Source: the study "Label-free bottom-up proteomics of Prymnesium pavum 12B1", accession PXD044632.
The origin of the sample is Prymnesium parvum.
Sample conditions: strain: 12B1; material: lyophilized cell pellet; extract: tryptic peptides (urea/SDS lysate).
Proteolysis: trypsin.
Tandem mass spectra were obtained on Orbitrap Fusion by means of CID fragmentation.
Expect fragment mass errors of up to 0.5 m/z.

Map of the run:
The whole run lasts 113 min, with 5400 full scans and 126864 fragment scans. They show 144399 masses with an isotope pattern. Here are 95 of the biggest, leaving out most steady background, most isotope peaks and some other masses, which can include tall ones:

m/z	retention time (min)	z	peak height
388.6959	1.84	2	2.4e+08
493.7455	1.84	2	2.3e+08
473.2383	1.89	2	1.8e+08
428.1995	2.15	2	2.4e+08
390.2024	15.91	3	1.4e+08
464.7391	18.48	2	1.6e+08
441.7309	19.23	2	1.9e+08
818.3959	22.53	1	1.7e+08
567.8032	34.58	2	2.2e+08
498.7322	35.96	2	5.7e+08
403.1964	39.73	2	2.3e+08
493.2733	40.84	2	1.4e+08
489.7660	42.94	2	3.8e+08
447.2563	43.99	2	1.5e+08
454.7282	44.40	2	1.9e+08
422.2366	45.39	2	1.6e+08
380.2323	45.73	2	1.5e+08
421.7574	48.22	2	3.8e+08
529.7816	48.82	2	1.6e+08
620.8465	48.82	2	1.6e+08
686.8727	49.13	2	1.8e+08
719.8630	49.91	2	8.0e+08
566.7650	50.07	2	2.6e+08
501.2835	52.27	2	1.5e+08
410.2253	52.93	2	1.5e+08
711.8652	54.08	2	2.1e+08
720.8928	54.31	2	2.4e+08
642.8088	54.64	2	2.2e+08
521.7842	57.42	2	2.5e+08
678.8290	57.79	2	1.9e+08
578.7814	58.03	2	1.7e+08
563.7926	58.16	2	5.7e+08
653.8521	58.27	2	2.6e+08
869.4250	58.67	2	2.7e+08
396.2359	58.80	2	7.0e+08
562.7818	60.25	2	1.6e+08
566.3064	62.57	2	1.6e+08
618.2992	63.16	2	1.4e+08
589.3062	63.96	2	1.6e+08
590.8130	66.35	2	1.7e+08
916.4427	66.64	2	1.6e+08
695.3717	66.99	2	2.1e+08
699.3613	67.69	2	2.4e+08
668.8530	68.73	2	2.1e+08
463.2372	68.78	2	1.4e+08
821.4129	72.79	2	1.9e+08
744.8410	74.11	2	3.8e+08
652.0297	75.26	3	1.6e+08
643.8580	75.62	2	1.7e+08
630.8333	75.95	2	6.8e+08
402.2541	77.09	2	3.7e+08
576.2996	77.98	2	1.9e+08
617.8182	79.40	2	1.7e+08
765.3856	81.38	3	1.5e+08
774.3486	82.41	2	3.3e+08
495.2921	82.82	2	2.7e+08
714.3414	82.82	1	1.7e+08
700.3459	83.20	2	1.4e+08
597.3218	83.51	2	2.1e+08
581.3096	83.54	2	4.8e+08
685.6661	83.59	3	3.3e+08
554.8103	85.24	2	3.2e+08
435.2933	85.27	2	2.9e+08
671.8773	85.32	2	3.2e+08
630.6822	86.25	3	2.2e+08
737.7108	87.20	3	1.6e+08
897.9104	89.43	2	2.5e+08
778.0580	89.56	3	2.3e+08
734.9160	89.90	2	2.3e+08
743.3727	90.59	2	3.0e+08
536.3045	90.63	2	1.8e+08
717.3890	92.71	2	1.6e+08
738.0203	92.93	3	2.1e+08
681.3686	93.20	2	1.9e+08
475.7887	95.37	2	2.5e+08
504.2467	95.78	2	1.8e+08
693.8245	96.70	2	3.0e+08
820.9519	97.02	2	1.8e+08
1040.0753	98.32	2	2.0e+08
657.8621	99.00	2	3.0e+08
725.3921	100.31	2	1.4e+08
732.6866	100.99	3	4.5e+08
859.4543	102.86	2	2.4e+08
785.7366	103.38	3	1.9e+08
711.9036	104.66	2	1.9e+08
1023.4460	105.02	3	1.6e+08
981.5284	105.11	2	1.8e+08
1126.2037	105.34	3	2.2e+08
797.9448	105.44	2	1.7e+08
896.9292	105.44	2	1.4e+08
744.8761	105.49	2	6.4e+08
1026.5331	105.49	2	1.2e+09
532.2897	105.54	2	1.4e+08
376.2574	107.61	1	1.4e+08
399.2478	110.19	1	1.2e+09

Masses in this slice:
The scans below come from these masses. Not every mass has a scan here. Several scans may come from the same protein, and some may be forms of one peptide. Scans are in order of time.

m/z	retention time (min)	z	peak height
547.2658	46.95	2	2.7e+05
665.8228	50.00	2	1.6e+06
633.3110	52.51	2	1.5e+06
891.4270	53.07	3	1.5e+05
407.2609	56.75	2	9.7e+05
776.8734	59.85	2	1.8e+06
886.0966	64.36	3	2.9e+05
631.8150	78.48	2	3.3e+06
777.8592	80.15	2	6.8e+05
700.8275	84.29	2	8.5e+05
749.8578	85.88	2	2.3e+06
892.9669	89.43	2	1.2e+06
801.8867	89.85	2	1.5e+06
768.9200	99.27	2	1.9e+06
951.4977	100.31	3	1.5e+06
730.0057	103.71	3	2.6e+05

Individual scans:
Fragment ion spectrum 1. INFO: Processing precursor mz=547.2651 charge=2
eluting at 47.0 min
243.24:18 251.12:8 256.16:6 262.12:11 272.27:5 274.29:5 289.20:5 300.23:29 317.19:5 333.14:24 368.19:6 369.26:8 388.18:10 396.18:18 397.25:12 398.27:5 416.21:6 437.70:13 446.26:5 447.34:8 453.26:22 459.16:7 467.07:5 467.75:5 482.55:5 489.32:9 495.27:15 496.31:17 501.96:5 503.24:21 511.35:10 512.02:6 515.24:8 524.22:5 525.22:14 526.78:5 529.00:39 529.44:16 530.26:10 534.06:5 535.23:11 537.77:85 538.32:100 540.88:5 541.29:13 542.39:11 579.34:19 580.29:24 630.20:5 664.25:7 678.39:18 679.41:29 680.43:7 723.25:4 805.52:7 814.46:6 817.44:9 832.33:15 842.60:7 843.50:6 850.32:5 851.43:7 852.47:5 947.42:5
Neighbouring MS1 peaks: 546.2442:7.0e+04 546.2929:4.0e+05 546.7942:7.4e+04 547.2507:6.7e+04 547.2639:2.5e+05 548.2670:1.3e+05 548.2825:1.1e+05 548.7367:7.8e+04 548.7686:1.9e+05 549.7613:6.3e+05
Peak labels:
- 262.12: y2
- 333.14: y3
- 446.26: y4
- 503.24: y5
- 817.44: y8
- 832.33: b8
- 947.42: y9-NH3
- 388.18: b3-H2O
- 459.16: b4-H2O
- 630.20: b6-H2O
- 814.46: b8-H2O
- 538.32: p-H2O 2+
Rank 1: EFEANGLASR
Certainty: firm
Close rivals: none found
Source protein: tRNA (adenine(58)-N(1))-methyltransferase (AB1Y20_008890, A0AB34K3H1)

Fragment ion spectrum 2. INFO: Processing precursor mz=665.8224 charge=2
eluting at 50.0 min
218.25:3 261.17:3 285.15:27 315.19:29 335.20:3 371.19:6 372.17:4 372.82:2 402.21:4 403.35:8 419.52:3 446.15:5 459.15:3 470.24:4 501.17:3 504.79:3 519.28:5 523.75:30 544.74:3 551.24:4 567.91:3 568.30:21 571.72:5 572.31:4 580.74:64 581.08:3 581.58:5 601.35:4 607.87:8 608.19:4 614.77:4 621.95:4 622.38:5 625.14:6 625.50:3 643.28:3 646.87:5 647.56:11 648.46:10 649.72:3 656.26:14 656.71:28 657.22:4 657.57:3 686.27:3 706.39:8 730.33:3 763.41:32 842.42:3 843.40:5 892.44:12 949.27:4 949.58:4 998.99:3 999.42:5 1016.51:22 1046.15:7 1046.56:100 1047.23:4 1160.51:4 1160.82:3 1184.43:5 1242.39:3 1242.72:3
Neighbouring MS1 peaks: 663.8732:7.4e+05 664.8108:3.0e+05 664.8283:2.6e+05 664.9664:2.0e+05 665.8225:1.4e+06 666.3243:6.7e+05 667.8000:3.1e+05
Peak labels:
- 218.25: y2
- 315.19: y3
- 706.39: y6
- 763.41: y7
- 892.44: y8
- 949.58: y9
- 1046.56: y10
- 523.75: y10 2+
- 1160.51: y11
- 580.74: y11 2+
- 285.15: b3
- 568.30: b6
- 1016.51: b10
- 551.24: b6-NH3
- 608.19: b7-NH3
- 999.42: b10-NH3
- 656.71: p-H2O 2+
Rank 1: VANPGEGPYMPAK
Certainty: firm
Close rivals: none found
Source protein: Inorganic phosphate transporter (AB1Y20_018561, A0AB34JQ98)

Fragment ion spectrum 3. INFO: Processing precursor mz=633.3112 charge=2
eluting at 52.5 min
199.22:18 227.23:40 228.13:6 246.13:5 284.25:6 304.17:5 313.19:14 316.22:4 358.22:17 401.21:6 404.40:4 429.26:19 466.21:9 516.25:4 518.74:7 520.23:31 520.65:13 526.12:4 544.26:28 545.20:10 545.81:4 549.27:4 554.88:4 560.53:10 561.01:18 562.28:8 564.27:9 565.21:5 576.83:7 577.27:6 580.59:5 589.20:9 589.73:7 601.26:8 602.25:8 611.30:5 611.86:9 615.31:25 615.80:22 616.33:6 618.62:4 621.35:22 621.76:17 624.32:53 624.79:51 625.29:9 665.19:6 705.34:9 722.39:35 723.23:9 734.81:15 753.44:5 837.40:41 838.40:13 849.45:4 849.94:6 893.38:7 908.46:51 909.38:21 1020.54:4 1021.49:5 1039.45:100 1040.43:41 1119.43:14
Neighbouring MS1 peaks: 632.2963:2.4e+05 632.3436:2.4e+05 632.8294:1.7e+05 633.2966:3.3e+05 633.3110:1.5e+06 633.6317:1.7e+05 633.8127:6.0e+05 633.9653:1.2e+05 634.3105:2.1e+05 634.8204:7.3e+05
Peak labels:
- 246.13: y2
- 404.40: y4
- 564.27: y5
- 665.19: y6
- 722.39: y7
- 837.40: y8
- 908.46: y9
- 1039.45: y10
- 520.23: y10 2+
- 576.83: y11 2+
- 227.23: b2
- 358.22: b3
- 429.26: b4
- 544.26: b5
- 601.26: b6
- 1020.54: b10
- 1119.43: b11
- 705.34: y7-NH3
- 1021.49: y10-H2O
- 199.22: a2
- 401.21: a4
- 516.25: a5
- 624.32: p-H2O 2+
- 545.20: b5 M+1
- 565.21: y5 M+1
- 723.23: y7 M+1
- 838.40: y8 M+1
- 909.38: y9 M+1
- 1040.43: y10 M+1
Rank 1: ILMADGTC(cam)SAVK
Certainty: firm
Close rivals: none found
Source protein: GTP cyclohydrolase II (AB1Y20_001569, A0AB34K846)

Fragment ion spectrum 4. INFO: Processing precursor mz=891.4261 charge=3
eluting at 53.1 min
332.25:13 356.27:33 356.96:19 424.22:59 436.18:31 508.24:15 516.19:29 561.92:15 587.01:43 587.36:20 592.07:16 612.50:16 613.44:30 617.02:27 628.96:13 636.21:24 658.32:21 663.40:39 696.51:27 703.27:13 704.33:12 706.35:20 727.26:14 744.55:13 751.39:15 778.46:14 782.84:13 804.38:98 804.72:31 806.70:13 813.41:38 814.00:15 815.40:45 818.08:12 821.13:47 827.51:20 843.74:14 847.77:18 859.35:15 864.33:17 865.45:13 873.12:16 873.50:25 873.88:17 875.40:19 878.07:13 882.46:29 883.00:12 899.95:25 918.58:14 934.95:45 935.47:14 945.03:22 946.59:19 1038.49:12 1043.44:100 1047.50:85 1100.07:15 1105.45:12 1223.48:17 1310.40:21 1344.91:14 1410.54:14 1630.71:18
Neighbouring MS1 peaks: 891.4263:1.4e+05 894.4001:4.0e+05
Peak labels:
- 436.18: y4
- 804.38: y8
- 875.40: y9
- 946.59: y10
- 1043.44: y11
- 813.41: y17 2+
- 878.07: y18 2+
- 663.40: b8
- 332.25: b8 2+
- 424.22: b10 2+
- 918.58: b11
- 1047.50: b12
- 815.40: b18 2+
- 864.33: b19 2+
- 934.95: b21 2+
Rank 1: HAVAAAAAP(ox)AAEPANNDAPAAPSLAGM(ox)GR
Certainty: speculative
Close rivals: none found
Source protein: Inorganic phosphate transporter (AB1Y20_018561, A0AB34JQ98), if the peptide is right

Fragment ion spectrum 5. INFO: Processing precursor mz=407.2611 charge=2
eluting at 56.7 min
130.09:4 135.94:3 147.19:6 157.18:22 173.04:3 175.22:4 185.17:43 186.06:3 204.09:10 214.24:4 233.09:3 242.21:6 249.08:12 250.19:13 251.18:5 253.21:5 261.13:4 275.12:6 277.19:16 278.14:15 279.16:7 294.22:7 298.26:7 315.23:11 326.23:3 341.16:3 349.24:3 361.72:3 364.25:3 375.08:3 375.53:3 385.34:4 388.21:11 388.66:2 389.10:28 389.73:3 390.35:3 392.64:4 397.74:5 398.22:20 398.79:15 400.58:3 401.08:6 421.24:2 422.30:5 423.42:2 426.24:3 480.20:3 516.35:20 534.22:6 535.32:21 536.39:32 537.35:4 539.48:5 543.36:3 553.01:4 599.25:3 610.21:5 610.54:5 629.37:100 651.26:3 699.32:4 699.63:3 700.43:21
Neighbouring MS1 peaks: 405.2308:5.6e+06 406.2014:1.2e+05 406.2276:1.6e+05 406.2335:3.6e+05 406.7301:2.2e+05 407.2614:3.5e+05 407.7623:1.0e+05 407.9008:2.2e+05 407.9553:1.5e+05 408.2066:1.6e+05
Peak labels:
- 147.19: y1
- 204.09: y2
- 275.12: y3
- 388.21: y4
- 516.35: y5
- 629.37: y6
- 315.23: y6 2+
- 700.43: y7
- 185.17: b2
- 298.26: b3
- 426.24: b4
- 130.09: y1-NH3
- 157.18: a2
- 398.22: p-H2O 2+
Rank 1: LALQLAGK
Certainty: firm
Close rivals: none found
Source protein: Uncharacterized protein (AB1Y20_022536, A0AB34JJ51)

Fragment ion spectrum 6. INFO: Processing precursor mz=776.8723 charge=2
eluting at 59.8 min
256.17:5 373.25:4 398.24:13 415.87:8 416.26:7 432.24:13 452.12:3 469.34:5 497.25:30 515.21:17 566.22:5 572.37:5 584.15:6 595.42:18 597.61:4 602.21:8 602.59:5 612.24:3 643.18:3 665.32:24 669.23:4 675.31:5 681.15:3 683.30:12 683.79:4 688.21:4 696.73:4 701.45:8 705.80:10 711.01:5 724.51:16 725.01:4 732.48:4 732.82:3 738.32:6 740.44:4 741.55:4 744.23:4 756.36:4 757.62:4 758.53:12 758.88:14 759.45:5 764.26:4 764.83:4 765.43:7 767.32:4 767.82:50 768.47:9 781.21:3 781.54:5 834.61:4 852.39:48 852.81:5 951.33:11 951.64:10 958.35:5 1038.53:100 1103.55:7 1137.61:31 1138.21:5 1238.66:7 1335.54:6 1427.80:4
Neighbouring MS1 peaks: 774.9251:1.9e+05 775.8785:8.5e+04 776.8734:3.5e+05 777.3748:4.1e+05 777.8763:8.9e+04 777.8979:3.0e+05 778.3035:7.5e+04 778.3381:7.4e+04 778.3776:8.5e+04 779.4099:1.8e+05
Peak labels:
- 432.24: y4
- 595.42: y5
- 724.51: y6
- 852.39: y7
- 951.33: y8
- 1038.53: y9
- 1137.61: y10
- 1238.66: y11
- 705.80: y13 2+
- 416.26: b5
- 515.21: b6
- 602.21: b7
- 701.45: b8
- 958.35: b10
- 1335.54: b13
- 398.24: b5-H2O
- 497.25: b6-H2O
- 584.15: b7-H2O
- 683.30: b8-H2O
- 1103.55: b11-H2O
- 767.82: p-H2O 2+
Rank 1: AADGTVSVQEYDVAK
Certainty: firm
Close rivals: none found
Source protein: Inorganic phosphate transporter (AB1Y20_018561, A0AB34JQ98)

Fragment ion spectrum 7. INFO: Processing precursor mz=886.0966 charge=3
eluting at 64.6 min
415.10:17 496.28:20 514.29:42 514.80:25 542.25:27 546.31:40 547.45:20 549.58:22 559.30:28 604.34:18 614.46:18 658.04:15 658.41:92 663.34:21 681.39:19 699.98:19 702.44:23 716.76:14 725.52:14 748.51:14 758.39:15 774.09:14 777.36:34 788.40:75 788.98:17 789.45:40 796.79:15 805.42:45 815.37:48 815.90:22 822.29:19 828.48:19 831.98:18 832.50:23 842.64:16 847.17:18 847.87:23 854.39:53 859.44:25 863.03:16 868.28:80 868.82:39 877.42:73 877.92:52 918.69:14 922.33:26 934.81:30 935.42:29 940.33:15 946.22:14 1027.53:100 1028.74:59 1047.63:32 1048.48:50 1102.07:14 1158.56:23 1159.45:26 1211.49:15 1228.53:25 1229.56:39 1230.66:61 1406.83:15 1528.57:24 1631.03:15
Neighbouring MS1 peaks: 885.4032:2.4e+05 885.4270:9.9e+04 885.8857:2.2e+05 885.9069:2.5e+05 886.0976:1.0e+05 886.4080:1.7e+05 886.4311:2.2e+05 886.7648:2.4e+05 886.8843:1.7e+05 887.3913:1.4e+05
Peak labels:
- 604.34: y6
- 788.40: y8
- 859.44: y9
- 1027.53: y11
- 514.29: y11 2+
- 805.42: y17 2+
- 663.34: b8
- 1047.63: b12
- 815.37: b18 2+
- 934.81: b21 2+
- 758.39: b9-H2O
Rank 1: HAVAAAAAP(ox)AAEPANNDAPAAPSLAGMGR
Certainty: speculative
Close rivals: none found
Source protein: Inorganic phosphate transporter (AB1Y20_018561, A0AB34JQ98), if the peptide is right

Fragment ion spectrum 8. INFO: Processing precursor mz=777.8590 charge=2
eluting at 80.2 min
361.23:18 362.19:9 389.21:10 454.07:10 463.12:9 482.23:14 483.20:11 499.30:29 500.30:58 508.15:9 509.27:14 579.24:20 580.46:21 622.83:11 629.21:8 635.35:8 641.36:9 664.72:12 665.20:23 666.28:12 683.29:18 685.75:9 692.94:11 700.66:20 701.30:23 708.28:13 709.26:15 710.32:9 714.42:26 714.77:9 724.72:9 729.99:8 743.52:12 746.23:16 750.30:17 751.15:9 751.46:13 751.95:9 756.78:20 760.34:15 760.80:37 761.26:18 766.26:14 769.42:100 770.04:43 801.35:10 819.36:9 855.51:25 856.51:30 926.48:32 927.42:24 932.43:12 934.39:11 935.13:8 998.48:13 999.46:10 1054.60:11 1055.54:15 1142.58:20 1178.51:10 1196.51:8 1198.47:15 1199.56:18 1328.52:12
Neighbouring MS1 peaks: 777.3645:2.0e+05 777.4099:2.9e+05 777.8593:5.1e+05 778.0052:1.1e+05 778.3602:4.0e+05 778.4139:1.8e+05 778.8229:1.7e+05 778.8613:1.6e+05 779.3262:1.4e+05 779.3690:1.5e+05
Peak labels:
- 361.23: y3
- 508.15: y4
- 579.24: y5
- 708.28: y6
- 855.51: y7
- 926.48: y8
- 499.30: y9 2+
- 1054.60: y10
- 1198.47: y12
- 629.21: b7
- 683.29: b8-NH3
- 927.42: y8 M+1
Rank 1: LNEGSGAAFEAFGER
Certainty: firm
Close rivals: none found
Source protein: Uncharacterized protein (AB1Y20_022536, A0AB34JJ51)

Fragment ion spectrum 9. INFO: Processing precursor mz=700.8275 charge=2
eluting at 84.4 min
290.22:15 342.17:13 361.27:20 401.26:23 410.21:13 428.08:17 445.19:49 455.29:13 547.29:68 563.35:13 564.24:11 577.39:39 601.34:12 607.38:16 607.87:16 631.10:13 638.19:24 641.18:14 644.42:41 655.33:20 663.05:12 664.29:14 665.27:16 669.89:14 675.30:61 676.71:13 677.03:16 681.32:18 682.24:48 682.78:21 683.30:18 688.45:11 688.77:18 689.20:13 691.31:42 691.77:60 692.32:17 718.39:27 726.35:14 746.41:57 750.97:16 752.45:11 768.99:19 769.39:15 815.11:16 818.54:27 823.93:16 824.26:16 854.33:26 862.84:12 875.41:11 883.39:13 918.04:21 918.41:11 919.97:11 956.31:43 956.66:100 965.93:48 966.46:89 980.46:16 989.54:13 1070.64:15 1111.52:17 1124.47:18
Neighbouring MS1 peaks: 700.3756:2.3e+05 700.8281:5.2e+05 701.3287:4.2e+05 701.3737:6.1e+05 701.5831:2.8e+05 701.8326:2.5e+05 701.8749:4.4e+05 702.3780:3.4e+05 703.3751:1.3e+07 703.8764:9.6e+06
Peak labels:
- 290.22: y2
- 361.27: y3
- 547.29: y4
- 675.30: y5
- 746.41: y6
- 956.66: y8
- 1070.64: y9
- 607.87: y11 2+
- 445.19: b5
- 655.33: b7
- 726.35: b8
- 854.33: b9
- 1111.52: b11
- 428.08: b5-NH3
- 691.77: p-H2O 2+
Rank 1: ADSGNPLAQWADR
Certainty: firm
Close rivals: none found
Source protein: Inorganic phosphate transporter (AB1Y20_018561, A0AB34JQ98)

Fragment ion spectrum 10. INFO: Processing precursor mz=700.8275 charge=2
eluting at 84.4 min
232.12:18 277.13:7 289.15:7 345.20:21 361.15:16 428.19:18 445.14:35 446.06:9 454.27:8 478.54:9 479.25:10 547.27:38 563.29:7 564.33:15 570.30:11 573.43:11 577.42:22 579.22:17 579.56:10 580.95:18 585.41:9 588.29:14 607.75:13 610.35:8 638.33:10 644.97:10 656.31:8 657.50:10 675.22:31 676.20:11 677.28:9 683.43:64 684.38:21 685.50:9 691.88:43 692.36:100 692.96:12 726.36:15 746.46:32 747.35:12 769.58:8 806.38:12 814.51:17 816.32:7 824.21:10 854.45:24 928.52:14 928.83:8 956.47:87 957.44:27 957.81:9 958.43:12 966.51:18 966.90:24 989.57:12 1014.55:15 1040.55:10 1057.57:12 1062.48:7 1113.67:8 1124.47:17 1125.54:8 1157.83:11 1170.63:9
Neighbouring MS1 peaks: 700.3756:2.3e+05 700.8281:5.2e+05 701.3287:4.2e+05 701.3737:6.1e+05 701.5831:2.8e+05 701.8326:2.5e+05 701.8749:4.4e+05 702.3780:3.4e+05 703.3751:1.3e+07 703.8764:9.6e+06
The same precursor as scan 9 and at about the same time. Shared peaks include scan 9's b8, b9, y3, y4, y5, y6, y8 and y11 2+.
Peak labels:
- 361.15: y3
- 547.27: y4
- 675.22: y5
- 746.46: y6
- 956.47: y8
- 564.33: y10 2+
- 607.75: y11 2+
- 445.14: b5
- 726.36: b8
- 854.45: b9
- 1040.55: b10
- 656.31: y12-H2O 2+
- 428.19: b5-NH3
- 638.33: b7-NH3
- 691.88: p-H2O 2+
- 446.06: b5 M+1
- 676.20: y5 M+1
- 747.35: y6 M+1
- 957.44: y8 M+1
Rank 1: ADSGNPLAQWADR
Certainty: firm
Close rivals: none found
Source protein: Inorganic phosphate transporter (AB1Y20_018561, A0AB34JQ98)

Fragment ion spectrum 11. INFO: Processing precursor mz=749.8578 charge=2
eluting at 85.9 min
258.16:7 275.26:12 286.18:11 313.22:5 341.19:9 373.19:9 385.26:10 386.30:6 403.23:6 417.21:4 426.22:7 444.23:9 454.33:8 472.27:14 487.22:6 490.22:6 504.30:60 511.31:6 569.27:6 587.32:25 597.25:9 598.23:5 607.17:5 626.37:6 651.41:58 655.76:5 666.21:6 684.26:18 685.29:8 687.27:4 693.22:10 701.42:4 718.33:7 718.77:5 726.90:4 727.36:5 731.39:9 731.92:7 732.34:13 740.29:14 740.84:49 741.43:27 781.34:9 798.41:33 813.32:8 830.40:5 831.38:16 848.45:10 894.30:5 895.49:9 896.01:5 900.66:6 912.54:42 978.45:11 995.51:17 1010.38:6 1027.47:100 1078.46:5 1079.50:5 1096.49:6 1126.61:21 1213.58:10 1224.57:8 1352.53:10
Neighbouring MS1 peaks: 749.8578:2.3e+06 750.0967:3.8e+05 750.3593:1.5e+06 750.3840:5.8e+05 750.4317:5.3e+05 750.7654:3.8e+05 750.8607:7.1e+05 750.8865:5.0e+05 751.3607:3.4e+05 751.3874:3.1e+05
Peak labels:
- 275.26: y2
- 403.23: y3
- 504.30: y4
- 651.41: y5
- 798.41: y6
- 912.54: y7
- 1027.47: y8
- 1126.61: y9
- 1213.58: y10
- 693.22: y12 2+
- 286.18: b3
- 373.19: b4
- 472.27: b5
- 587.32: b6
- 701.42: b7
- 848.45: b8
- 995.51: b9
- 1096.49: b10
- 1224.57: b11
- 1352.53: b12
- 385.26: y3-H2O
- 487.22: y4-NH3
- 781.34: y6-NH3
- 895.49: y7-NH3
- 454.33: b5-H2O
- 569.27: b6-H2O
- 830.40: b8-H2O
- 831.38: b8-NH3
- 978.45: b9-NH3
- 1078.46: b10-H2O
- 1079.50: b10-NH3
- 444.23: a5
- 684.26: b7-NH3 or y12-H2O 2+
- 740.84: p-H2O 2+
Rank 1: LGDSVDNFFTQQK
Certainty: firm
Close rivals: none found
Source protein: GTP cyclohydrolase II (AB1Y20_001569, A0AB34K846)

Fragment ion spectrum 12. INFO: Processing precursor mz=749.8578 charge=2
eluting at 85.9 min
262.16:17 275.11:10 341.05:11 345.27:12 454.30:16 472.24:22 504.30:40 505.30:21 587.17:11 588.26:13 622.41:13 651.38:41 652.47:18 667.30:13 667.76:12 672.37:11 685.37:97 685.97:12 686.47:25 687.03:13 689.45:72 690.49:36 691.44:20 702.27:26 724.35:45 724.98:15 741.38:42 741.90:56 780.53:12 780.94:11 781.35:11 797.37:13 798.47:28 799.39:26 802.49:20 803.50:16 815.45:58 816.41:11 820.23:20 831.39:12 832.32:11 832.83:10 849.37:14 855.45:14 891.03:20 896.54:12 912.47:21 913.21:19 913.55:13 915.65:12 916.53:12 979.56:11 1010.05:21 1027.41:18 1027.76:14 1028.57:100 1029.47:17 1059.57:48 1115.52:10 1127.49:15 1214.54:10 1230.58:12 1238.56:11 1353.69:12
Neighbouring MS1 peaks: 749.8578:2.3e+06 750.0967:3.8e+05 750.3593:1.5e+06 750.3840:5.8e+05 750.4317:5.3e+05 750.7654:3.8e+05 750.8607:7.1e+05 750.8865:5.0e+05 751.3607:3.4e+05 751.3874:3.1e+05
Same precursor as scan 11 and at about the same time. Shared peaks include scan 11's b5, b6, y2, y4, y5, y6, y7 and y8.
Peak labels:
- 275.11: y2
- 504.30: y4
- 651.38: y5
- 798.47: y6
- 912.47: y7
- 1027.41: y8
- 472.24: b5
- 587.17: b6
- 454.30: b5-H2O
- 831.39: b8-NH3
- 345.27: a4
- 652.47: y5 M+1
Rank 1: LGDSVDNFFTQQK
Certainty: firm
Close rivals: none found
Source protein: GTP cyclohydrolase II (AB1Y20_001569, A0AB34K846)

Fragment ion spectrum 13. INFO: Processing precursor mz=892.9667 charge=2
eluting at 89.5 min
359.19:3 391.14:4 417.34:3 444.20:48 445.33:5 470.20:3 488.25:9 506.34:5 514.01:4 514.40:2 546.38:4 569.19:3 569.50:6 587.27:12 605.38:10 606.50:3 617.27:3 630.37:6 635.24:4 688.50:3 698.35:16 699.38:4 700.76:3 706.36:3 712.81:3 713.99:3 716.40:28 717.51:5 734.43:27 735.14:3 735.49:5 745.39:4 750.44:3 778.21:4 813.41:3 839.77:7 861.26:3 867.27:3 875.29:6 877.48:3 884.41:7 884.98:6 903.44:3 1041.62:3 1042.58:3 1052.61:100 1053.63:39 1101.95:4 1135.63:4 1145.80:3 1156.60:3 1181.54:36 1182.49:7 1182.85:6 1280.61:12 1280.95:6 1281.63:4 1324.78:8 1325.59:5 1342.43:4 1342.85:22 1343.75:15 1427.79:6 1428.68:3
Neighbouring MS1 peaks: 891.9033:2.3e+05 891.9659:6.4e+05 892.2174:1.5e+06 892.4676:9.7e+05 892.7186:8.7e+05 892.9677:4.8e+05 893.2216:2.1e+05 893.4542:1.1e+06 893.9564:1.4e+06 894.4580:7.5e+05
Peak labels: -
Rank 1: unknown

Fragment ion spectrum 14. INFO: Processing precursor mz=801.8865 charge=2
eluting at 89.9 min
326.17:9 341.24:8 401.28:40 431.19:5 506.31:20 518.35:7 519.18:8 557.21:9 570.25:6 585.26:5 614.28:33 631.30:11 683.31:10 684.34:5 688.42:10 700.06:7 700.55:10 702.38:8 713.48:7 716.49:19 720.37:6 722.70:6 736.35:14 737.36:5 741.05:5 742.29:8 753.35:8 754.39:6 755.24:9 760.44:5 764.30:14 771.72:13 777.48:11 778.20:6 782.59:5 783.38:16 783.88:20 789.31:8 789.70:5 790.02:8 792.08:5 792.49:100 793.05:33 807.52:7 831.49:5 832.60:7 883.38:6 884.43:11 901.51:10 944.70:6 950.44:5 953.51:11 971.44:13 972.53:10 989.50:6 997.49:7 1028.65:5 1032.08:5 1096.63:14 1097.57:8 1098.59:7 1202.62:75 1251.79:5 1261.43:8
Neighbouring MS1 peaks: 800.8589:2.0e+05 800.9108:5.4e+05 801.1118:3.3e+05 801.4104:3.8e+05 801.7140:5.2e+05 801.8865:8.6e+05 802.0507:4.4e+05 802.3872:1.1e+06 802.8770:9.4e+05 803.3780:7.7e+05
Peak labels:
- 401.28: y4
- 557.21: y5
- 614.28: y6
- 713.48: y7
- 901.51: y9
- 972.53: y10
- 518.35: b4
- 631.30: b5
- 702.38: b6
- 789.31: b7
- 989.50: b9
- 1202.62: b11
- 884.43: y9-NH3
- 971.44: b9-H2O
- 792.49: p-H2O 2+
Rank 1: SWDELASTVGRPVEG
Certainty: firm
Close rivals: none found
Source protein: GTP cyclohydrolase II (AB1Y20_001569, A0AB34K846)

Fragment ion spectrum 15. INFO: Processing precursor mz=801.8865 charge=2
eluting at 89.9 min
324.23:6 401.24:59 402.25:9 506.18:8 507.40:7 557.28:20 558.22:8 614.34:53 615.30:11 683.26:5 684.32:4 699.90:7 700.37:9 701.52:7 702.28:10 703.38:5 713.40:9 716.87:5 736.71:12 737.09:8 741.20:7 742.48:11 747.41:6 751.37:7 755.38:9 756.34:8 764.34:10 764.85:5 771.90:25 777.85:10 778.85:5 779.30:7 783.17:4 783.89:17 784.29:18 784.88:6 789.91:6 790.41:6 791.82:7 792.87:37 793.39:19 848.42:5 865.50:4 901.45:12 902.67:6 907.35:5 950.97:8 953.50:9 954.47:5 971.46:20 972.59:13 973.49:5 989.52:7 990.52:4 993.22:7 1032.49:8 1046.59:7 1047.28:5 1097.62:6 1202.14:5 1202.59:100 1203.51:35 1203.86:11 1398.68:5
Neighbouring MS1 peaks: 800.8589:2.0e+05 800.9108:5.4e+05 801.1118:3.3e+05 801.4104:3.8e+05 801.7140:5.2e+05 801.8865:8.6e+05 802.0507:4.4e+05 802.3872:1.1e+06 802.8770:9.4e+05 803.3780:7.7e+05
Same precursor as scan 14 and at about the same time. The peaks in common include that scan's b6, b9, b11, y4, y5, y6, y7 and y9.
Peak labels:
- 401.24: y4
- 557.28: y5
- 614.34: y6
- 713.40: y7
- 901.45: y9
- 702.28: b6
- 989.52: b9
- 1046.59: b10
- 1202.59: b11
- 1398.68: b13
- 764.34: b14 2+
- 971.46: b9-H2O
- 792.87: p-H2O 2+
- 402.25: y4 M+1
- 558.22: y5 M+1
- 615.30: y6 M+1
- 703.38: b6 M+1
- 990.52: b9 M+1
- 1203.51: b11 M+1
Rank 1: SWDELASTVGRPVEG
Certainty: firm
Close rivals: none found
Source protein: GTP cyclohydrolase II (AB1Y20_001569, A0AB34K846)

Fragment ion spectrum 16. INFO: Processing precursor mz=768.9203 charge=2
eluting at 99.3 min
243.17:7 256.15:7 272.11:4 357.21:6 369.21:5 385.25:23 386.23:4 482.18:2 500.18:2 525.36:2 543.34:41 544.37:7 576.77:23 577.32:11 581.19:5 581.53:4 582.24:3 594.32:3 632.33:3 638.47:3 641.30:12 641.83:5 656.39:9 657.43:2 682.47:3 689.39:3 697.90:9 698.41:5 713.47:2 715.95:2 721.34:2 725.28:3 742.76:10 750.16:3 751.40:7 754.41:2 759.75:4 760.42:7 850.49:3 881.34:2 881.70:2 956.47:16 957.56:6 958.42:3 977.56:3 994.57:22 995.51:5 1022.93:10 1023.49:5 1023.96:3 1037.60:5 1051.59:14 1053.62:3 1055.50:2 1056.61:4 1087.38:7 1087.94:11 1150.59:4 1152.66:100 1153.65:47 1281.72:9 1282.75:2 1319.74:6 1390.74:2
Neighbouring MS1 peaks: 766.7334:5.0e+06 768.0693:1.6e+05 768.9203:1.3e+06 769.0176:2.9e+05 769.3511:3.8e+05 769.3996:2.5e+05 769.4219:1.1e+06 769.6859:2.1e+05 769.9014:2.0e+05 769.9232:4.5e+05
Peak labels:
- 543.34: y5
- 656.39: y6
- 956.47: y8
- 1152.66: y10
- 576.77: y10 2+
- 1281.72: y11
- 641.30: y11 2+
- 697.90: y12 2+
- 256.15: b3
- 385.25: b4
- 482.18: b5
- 881.34: b8
- 994.57: b9
- 1319.74: b12
- 1390.74: b13
- 525.36: y5-H2O
- 638.47: y6-H2O
- 1037.60: y9-H2O
- 977.56: b9-NH3
- 357.21: a4
- 386.23: b4 M+1
- 544.37: y5 M+1
- 657.43: y6 M+1
- 957.56: y8 M+1
- 995.51: b9 M+1
- 1153.65: y10 M+1
- 1282.75: y11 M+1
Rank 1: AAIEPVWNLPEVAK
Certainty: firm
Close rivals: none found
Source protein: GTP cyclohydrolase II (AB1Y20_001569, A0AB34K846)

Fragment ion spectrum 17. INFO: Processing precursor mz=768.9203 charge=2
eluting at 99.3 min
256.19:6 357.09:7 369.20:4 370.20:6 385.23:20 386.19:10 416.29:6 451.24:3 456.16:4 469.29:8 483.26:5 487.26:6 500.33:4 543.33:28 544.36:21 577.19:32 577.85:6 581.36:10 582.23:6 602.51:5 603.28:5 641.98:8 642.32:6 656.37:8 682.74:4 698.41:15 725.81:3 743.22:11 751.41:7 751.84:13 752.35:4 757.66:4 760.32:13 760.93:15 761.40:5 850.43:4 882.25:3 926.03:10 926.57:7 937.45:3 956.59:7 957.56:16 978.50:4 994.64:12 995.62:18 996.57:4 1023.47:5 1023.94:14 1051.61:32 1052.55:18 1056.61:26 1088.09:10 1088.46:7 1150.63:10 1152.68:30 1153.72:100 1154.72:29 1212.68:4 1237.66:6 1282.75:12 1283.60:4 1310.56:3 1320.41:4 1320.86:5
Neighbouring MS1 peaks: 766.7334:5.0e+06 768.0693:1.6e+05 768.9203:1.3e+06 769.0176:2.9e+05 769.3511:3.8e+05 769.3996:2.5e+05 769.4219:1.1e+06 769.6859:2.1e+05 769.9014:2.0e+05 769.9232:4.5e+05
Same precursor as scan 16 and at about the same time. Recurring here: that scan's b3, b4, b9, y5, y6, y8, y10 and y10 2+.
Peak labels:
- 543.33: y5
- 656.37: y6
- 956.59: y8
- 1152.68: y10
- 577.19: y10 2+
- 256.19: b3
- 385.23: b4
- 581.36: b6
- 994.64: b9
Rank 1: AAIEPVWNLPEVAK
Certainty: good
Close rivals: none found
Source protein: GTP cyclohydrolase II (AB1Y20_001569, A0AB34K846)

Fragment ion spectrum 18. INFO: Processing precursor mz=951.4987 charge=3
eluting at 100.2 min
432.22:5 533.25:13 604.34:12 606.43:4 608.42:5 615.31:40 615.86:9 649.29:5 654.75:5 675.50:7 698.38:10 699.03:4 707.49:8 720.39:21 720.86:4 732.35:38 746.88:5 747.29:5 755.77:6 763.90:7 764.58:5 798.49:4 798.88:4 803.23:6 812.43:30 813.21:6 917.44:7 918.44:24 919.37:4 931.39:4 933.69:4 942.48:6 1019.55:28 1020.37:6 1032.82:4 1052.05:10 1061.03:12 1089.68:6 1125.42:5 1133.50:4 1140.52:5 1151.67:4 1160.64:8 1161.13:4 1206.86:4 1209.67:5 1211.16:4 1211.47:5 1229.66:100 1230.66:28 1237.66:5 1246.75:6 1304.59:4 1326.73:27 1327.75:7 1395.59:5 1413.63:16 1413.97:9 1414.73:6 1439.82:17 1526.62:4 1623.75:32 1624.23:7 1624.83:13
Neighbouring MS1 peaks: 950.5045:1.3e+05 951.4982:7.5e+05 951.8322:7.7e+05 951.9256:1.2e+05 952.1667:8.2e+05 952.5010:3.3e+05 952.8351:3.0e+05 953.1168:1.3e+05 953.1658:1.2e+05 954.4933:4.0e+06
Peak labels:
- 432.22: y4
- 533.25: y5
- 604.34: y6
- 675.50: y7
- 732.35: y8
- 918.44: y9
- 1019.55: y10
- 1229.66: y12
- 615.31: y12 2+
- 1439.82: y14
- 720.39: y14 2+
- 763.90: y15 2+
- 1140.52: b10
- 1326.73: b12
- 1413.63: b13
- 707.49: b13 2+
- 1623.75: b15
- 812.43: b15 2+
- 917.44: b17 2+
- 1061.03: b19 2+
- 1089.68: b20 2+
- 1160.64: b22 2+
- 1211.16: b23 2+
- 1246.75: b24 2+
- 1209.67: b11-H2O
- 698.38: b13-H2O 2+
- 746.88: b14-H2O 2+
- 1052.05: b19-H2O 2+
- 1151.67: b22-H2O 2+
- 1237.66: b24-H2O 2+
- 919.37: y9 M+1
- 1020.37: y10 M+1
- 1230.66: y12 M+1
Rank 1: VVLTTHPTQYSVSPIPITWGAATADAR
Certainty: firm
Close rivals: none found
Source protein: GTP cyclohydrolase II (AB1Y20_001569, A0AB34K846)

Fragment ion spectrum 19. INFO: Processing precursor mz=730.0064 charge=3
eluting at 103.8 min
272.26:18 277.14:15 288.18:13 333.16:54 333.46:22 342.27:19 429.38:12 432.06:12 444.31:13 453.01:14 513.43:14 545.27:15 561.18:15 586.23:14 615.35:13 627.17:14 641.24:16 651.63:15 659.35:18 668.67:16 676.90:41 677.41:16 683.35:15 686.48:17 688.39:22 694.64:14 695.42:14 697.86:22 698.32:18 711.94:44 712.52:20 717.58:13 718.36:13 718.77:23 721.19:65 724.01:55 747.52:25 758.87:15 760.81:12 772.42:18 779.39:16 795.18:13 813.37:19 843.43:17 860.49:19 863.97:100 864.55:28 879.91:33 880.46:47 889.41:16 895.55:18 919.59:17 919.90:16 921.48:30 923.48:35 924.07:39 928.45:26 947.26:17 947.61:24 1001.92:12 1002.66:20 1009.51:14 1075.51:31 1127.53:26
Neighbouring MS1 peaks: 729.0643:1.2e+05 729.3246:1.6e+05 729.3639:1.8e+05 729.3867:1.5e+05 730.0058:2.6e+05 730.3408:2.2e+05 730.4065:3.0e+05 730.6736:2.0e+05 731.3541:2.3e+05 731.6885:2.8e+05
Peak labels:
- 545.27: y4
- 779.39: y6
- 627.17: y10 2+
- 677.41: y11 2+
- 758.87: y12 2+
- 863.97: y14 2+
- 444.31: b4-H2O
- 333.16: y2 or b3
- 928.45: y15 2+ or b16 2+
Rank 1: QGFEPIYTMIDNPHPDWK
Certainty: firm
Close rivals: none found
Source protein: DUF1995 domain-containing protein (AB1Y20_016893, A0AB34ID69)

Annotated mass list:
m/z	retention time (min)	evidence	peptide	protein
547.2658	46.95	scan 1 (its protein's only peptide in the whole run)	EFEANGLASR	tRNA (adenine(58)-N(1))-methyltransferase (A0AB34K3H1) (rests on one peptide)
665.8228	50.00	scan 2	VANPGEGPYMPAK	Inorganic phosphate transporter (A0AB34JQ98)
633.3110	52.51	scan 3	ILMADGTC(cam)SAVK	GTP cyclohydrolase II (A0AB34K846)
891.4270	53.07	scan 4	HAVAAAAAP(ox)AAEPANNDAPAAPSLAGM(ox)GR (only a guess)	Inorganic phosphate transporter (A0AB34JQ98), if the peptide is right
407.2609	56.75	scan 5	LALQLAGK	Uncharacterized protein (A0AB34JJ51)
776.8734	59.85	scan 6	AADGTVSVQEYDVAK	Inorganic phosphate transporter (A0AB34JQ98)
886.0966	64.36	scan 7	HAVAAAAAP(ox)AAEPANNDAPAAPSLAGMGR (only a guess)	Inorganic phosphate transporter (A0AB34JQ98), if the peptide is right
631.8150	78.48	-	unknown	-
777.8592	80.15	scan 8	LNEGSGAAFEAFGER	Uncharacterized protein (A0AB34JJ51)
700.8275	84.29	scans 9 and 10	ADSGNPLAQWADR	Inorganic phosphate transporter (A0AB34JQ98)
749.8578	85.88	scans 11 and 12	LGDSVDNFFTQQK	GTP cyclohydrolase II (A0AB34K846)
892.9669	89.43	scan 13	unknown	-
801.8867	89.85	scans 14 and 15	SWDELASTVGRPVEG	GTP cyclohydrolase II (A0AB34K846)
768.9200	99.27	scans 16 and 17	AAIEPVWNLPEVAK	GTP cyclohydrolase II (A0AB34K846)
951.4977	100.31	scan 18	VVLTTHPTQYSVSPIPITWGAATADAR	GTP cyclohydrolase II (A0AB34K846)
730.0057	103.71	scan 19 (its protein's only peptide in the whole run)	QGFEPIYTMIDNPHPDWK	DUF1995 domain-containing protein (A0AB34ID69) (rests on one peptide)

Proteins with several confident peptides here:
- Scans 2, 6, 9 and 10: 3 peptides of Inorganic phosphate transporter (AB1Y20_018561, A0AB34JQ98). These scans cover residues 90-117 and 182-194 of its 211 residues. Scans 4 and 7 may belong here too.
- Scans 3, 11, 12, 14, 15, 16, 17 and 18: 5 peptides of GTP cyclohydrolase II (AB1Y20_001569, A0AB34K846). These scans cover residues 170-183, 310-322, 420-446, 569-580 and 818-832 of its 832 residues.
- Scans 5 and 8: 2 peptides of Uncharacterized protein (AB1Y20_022536, A0AB34JJ51). These scans cover residues 110-124 and 276-283 of its 292 residues.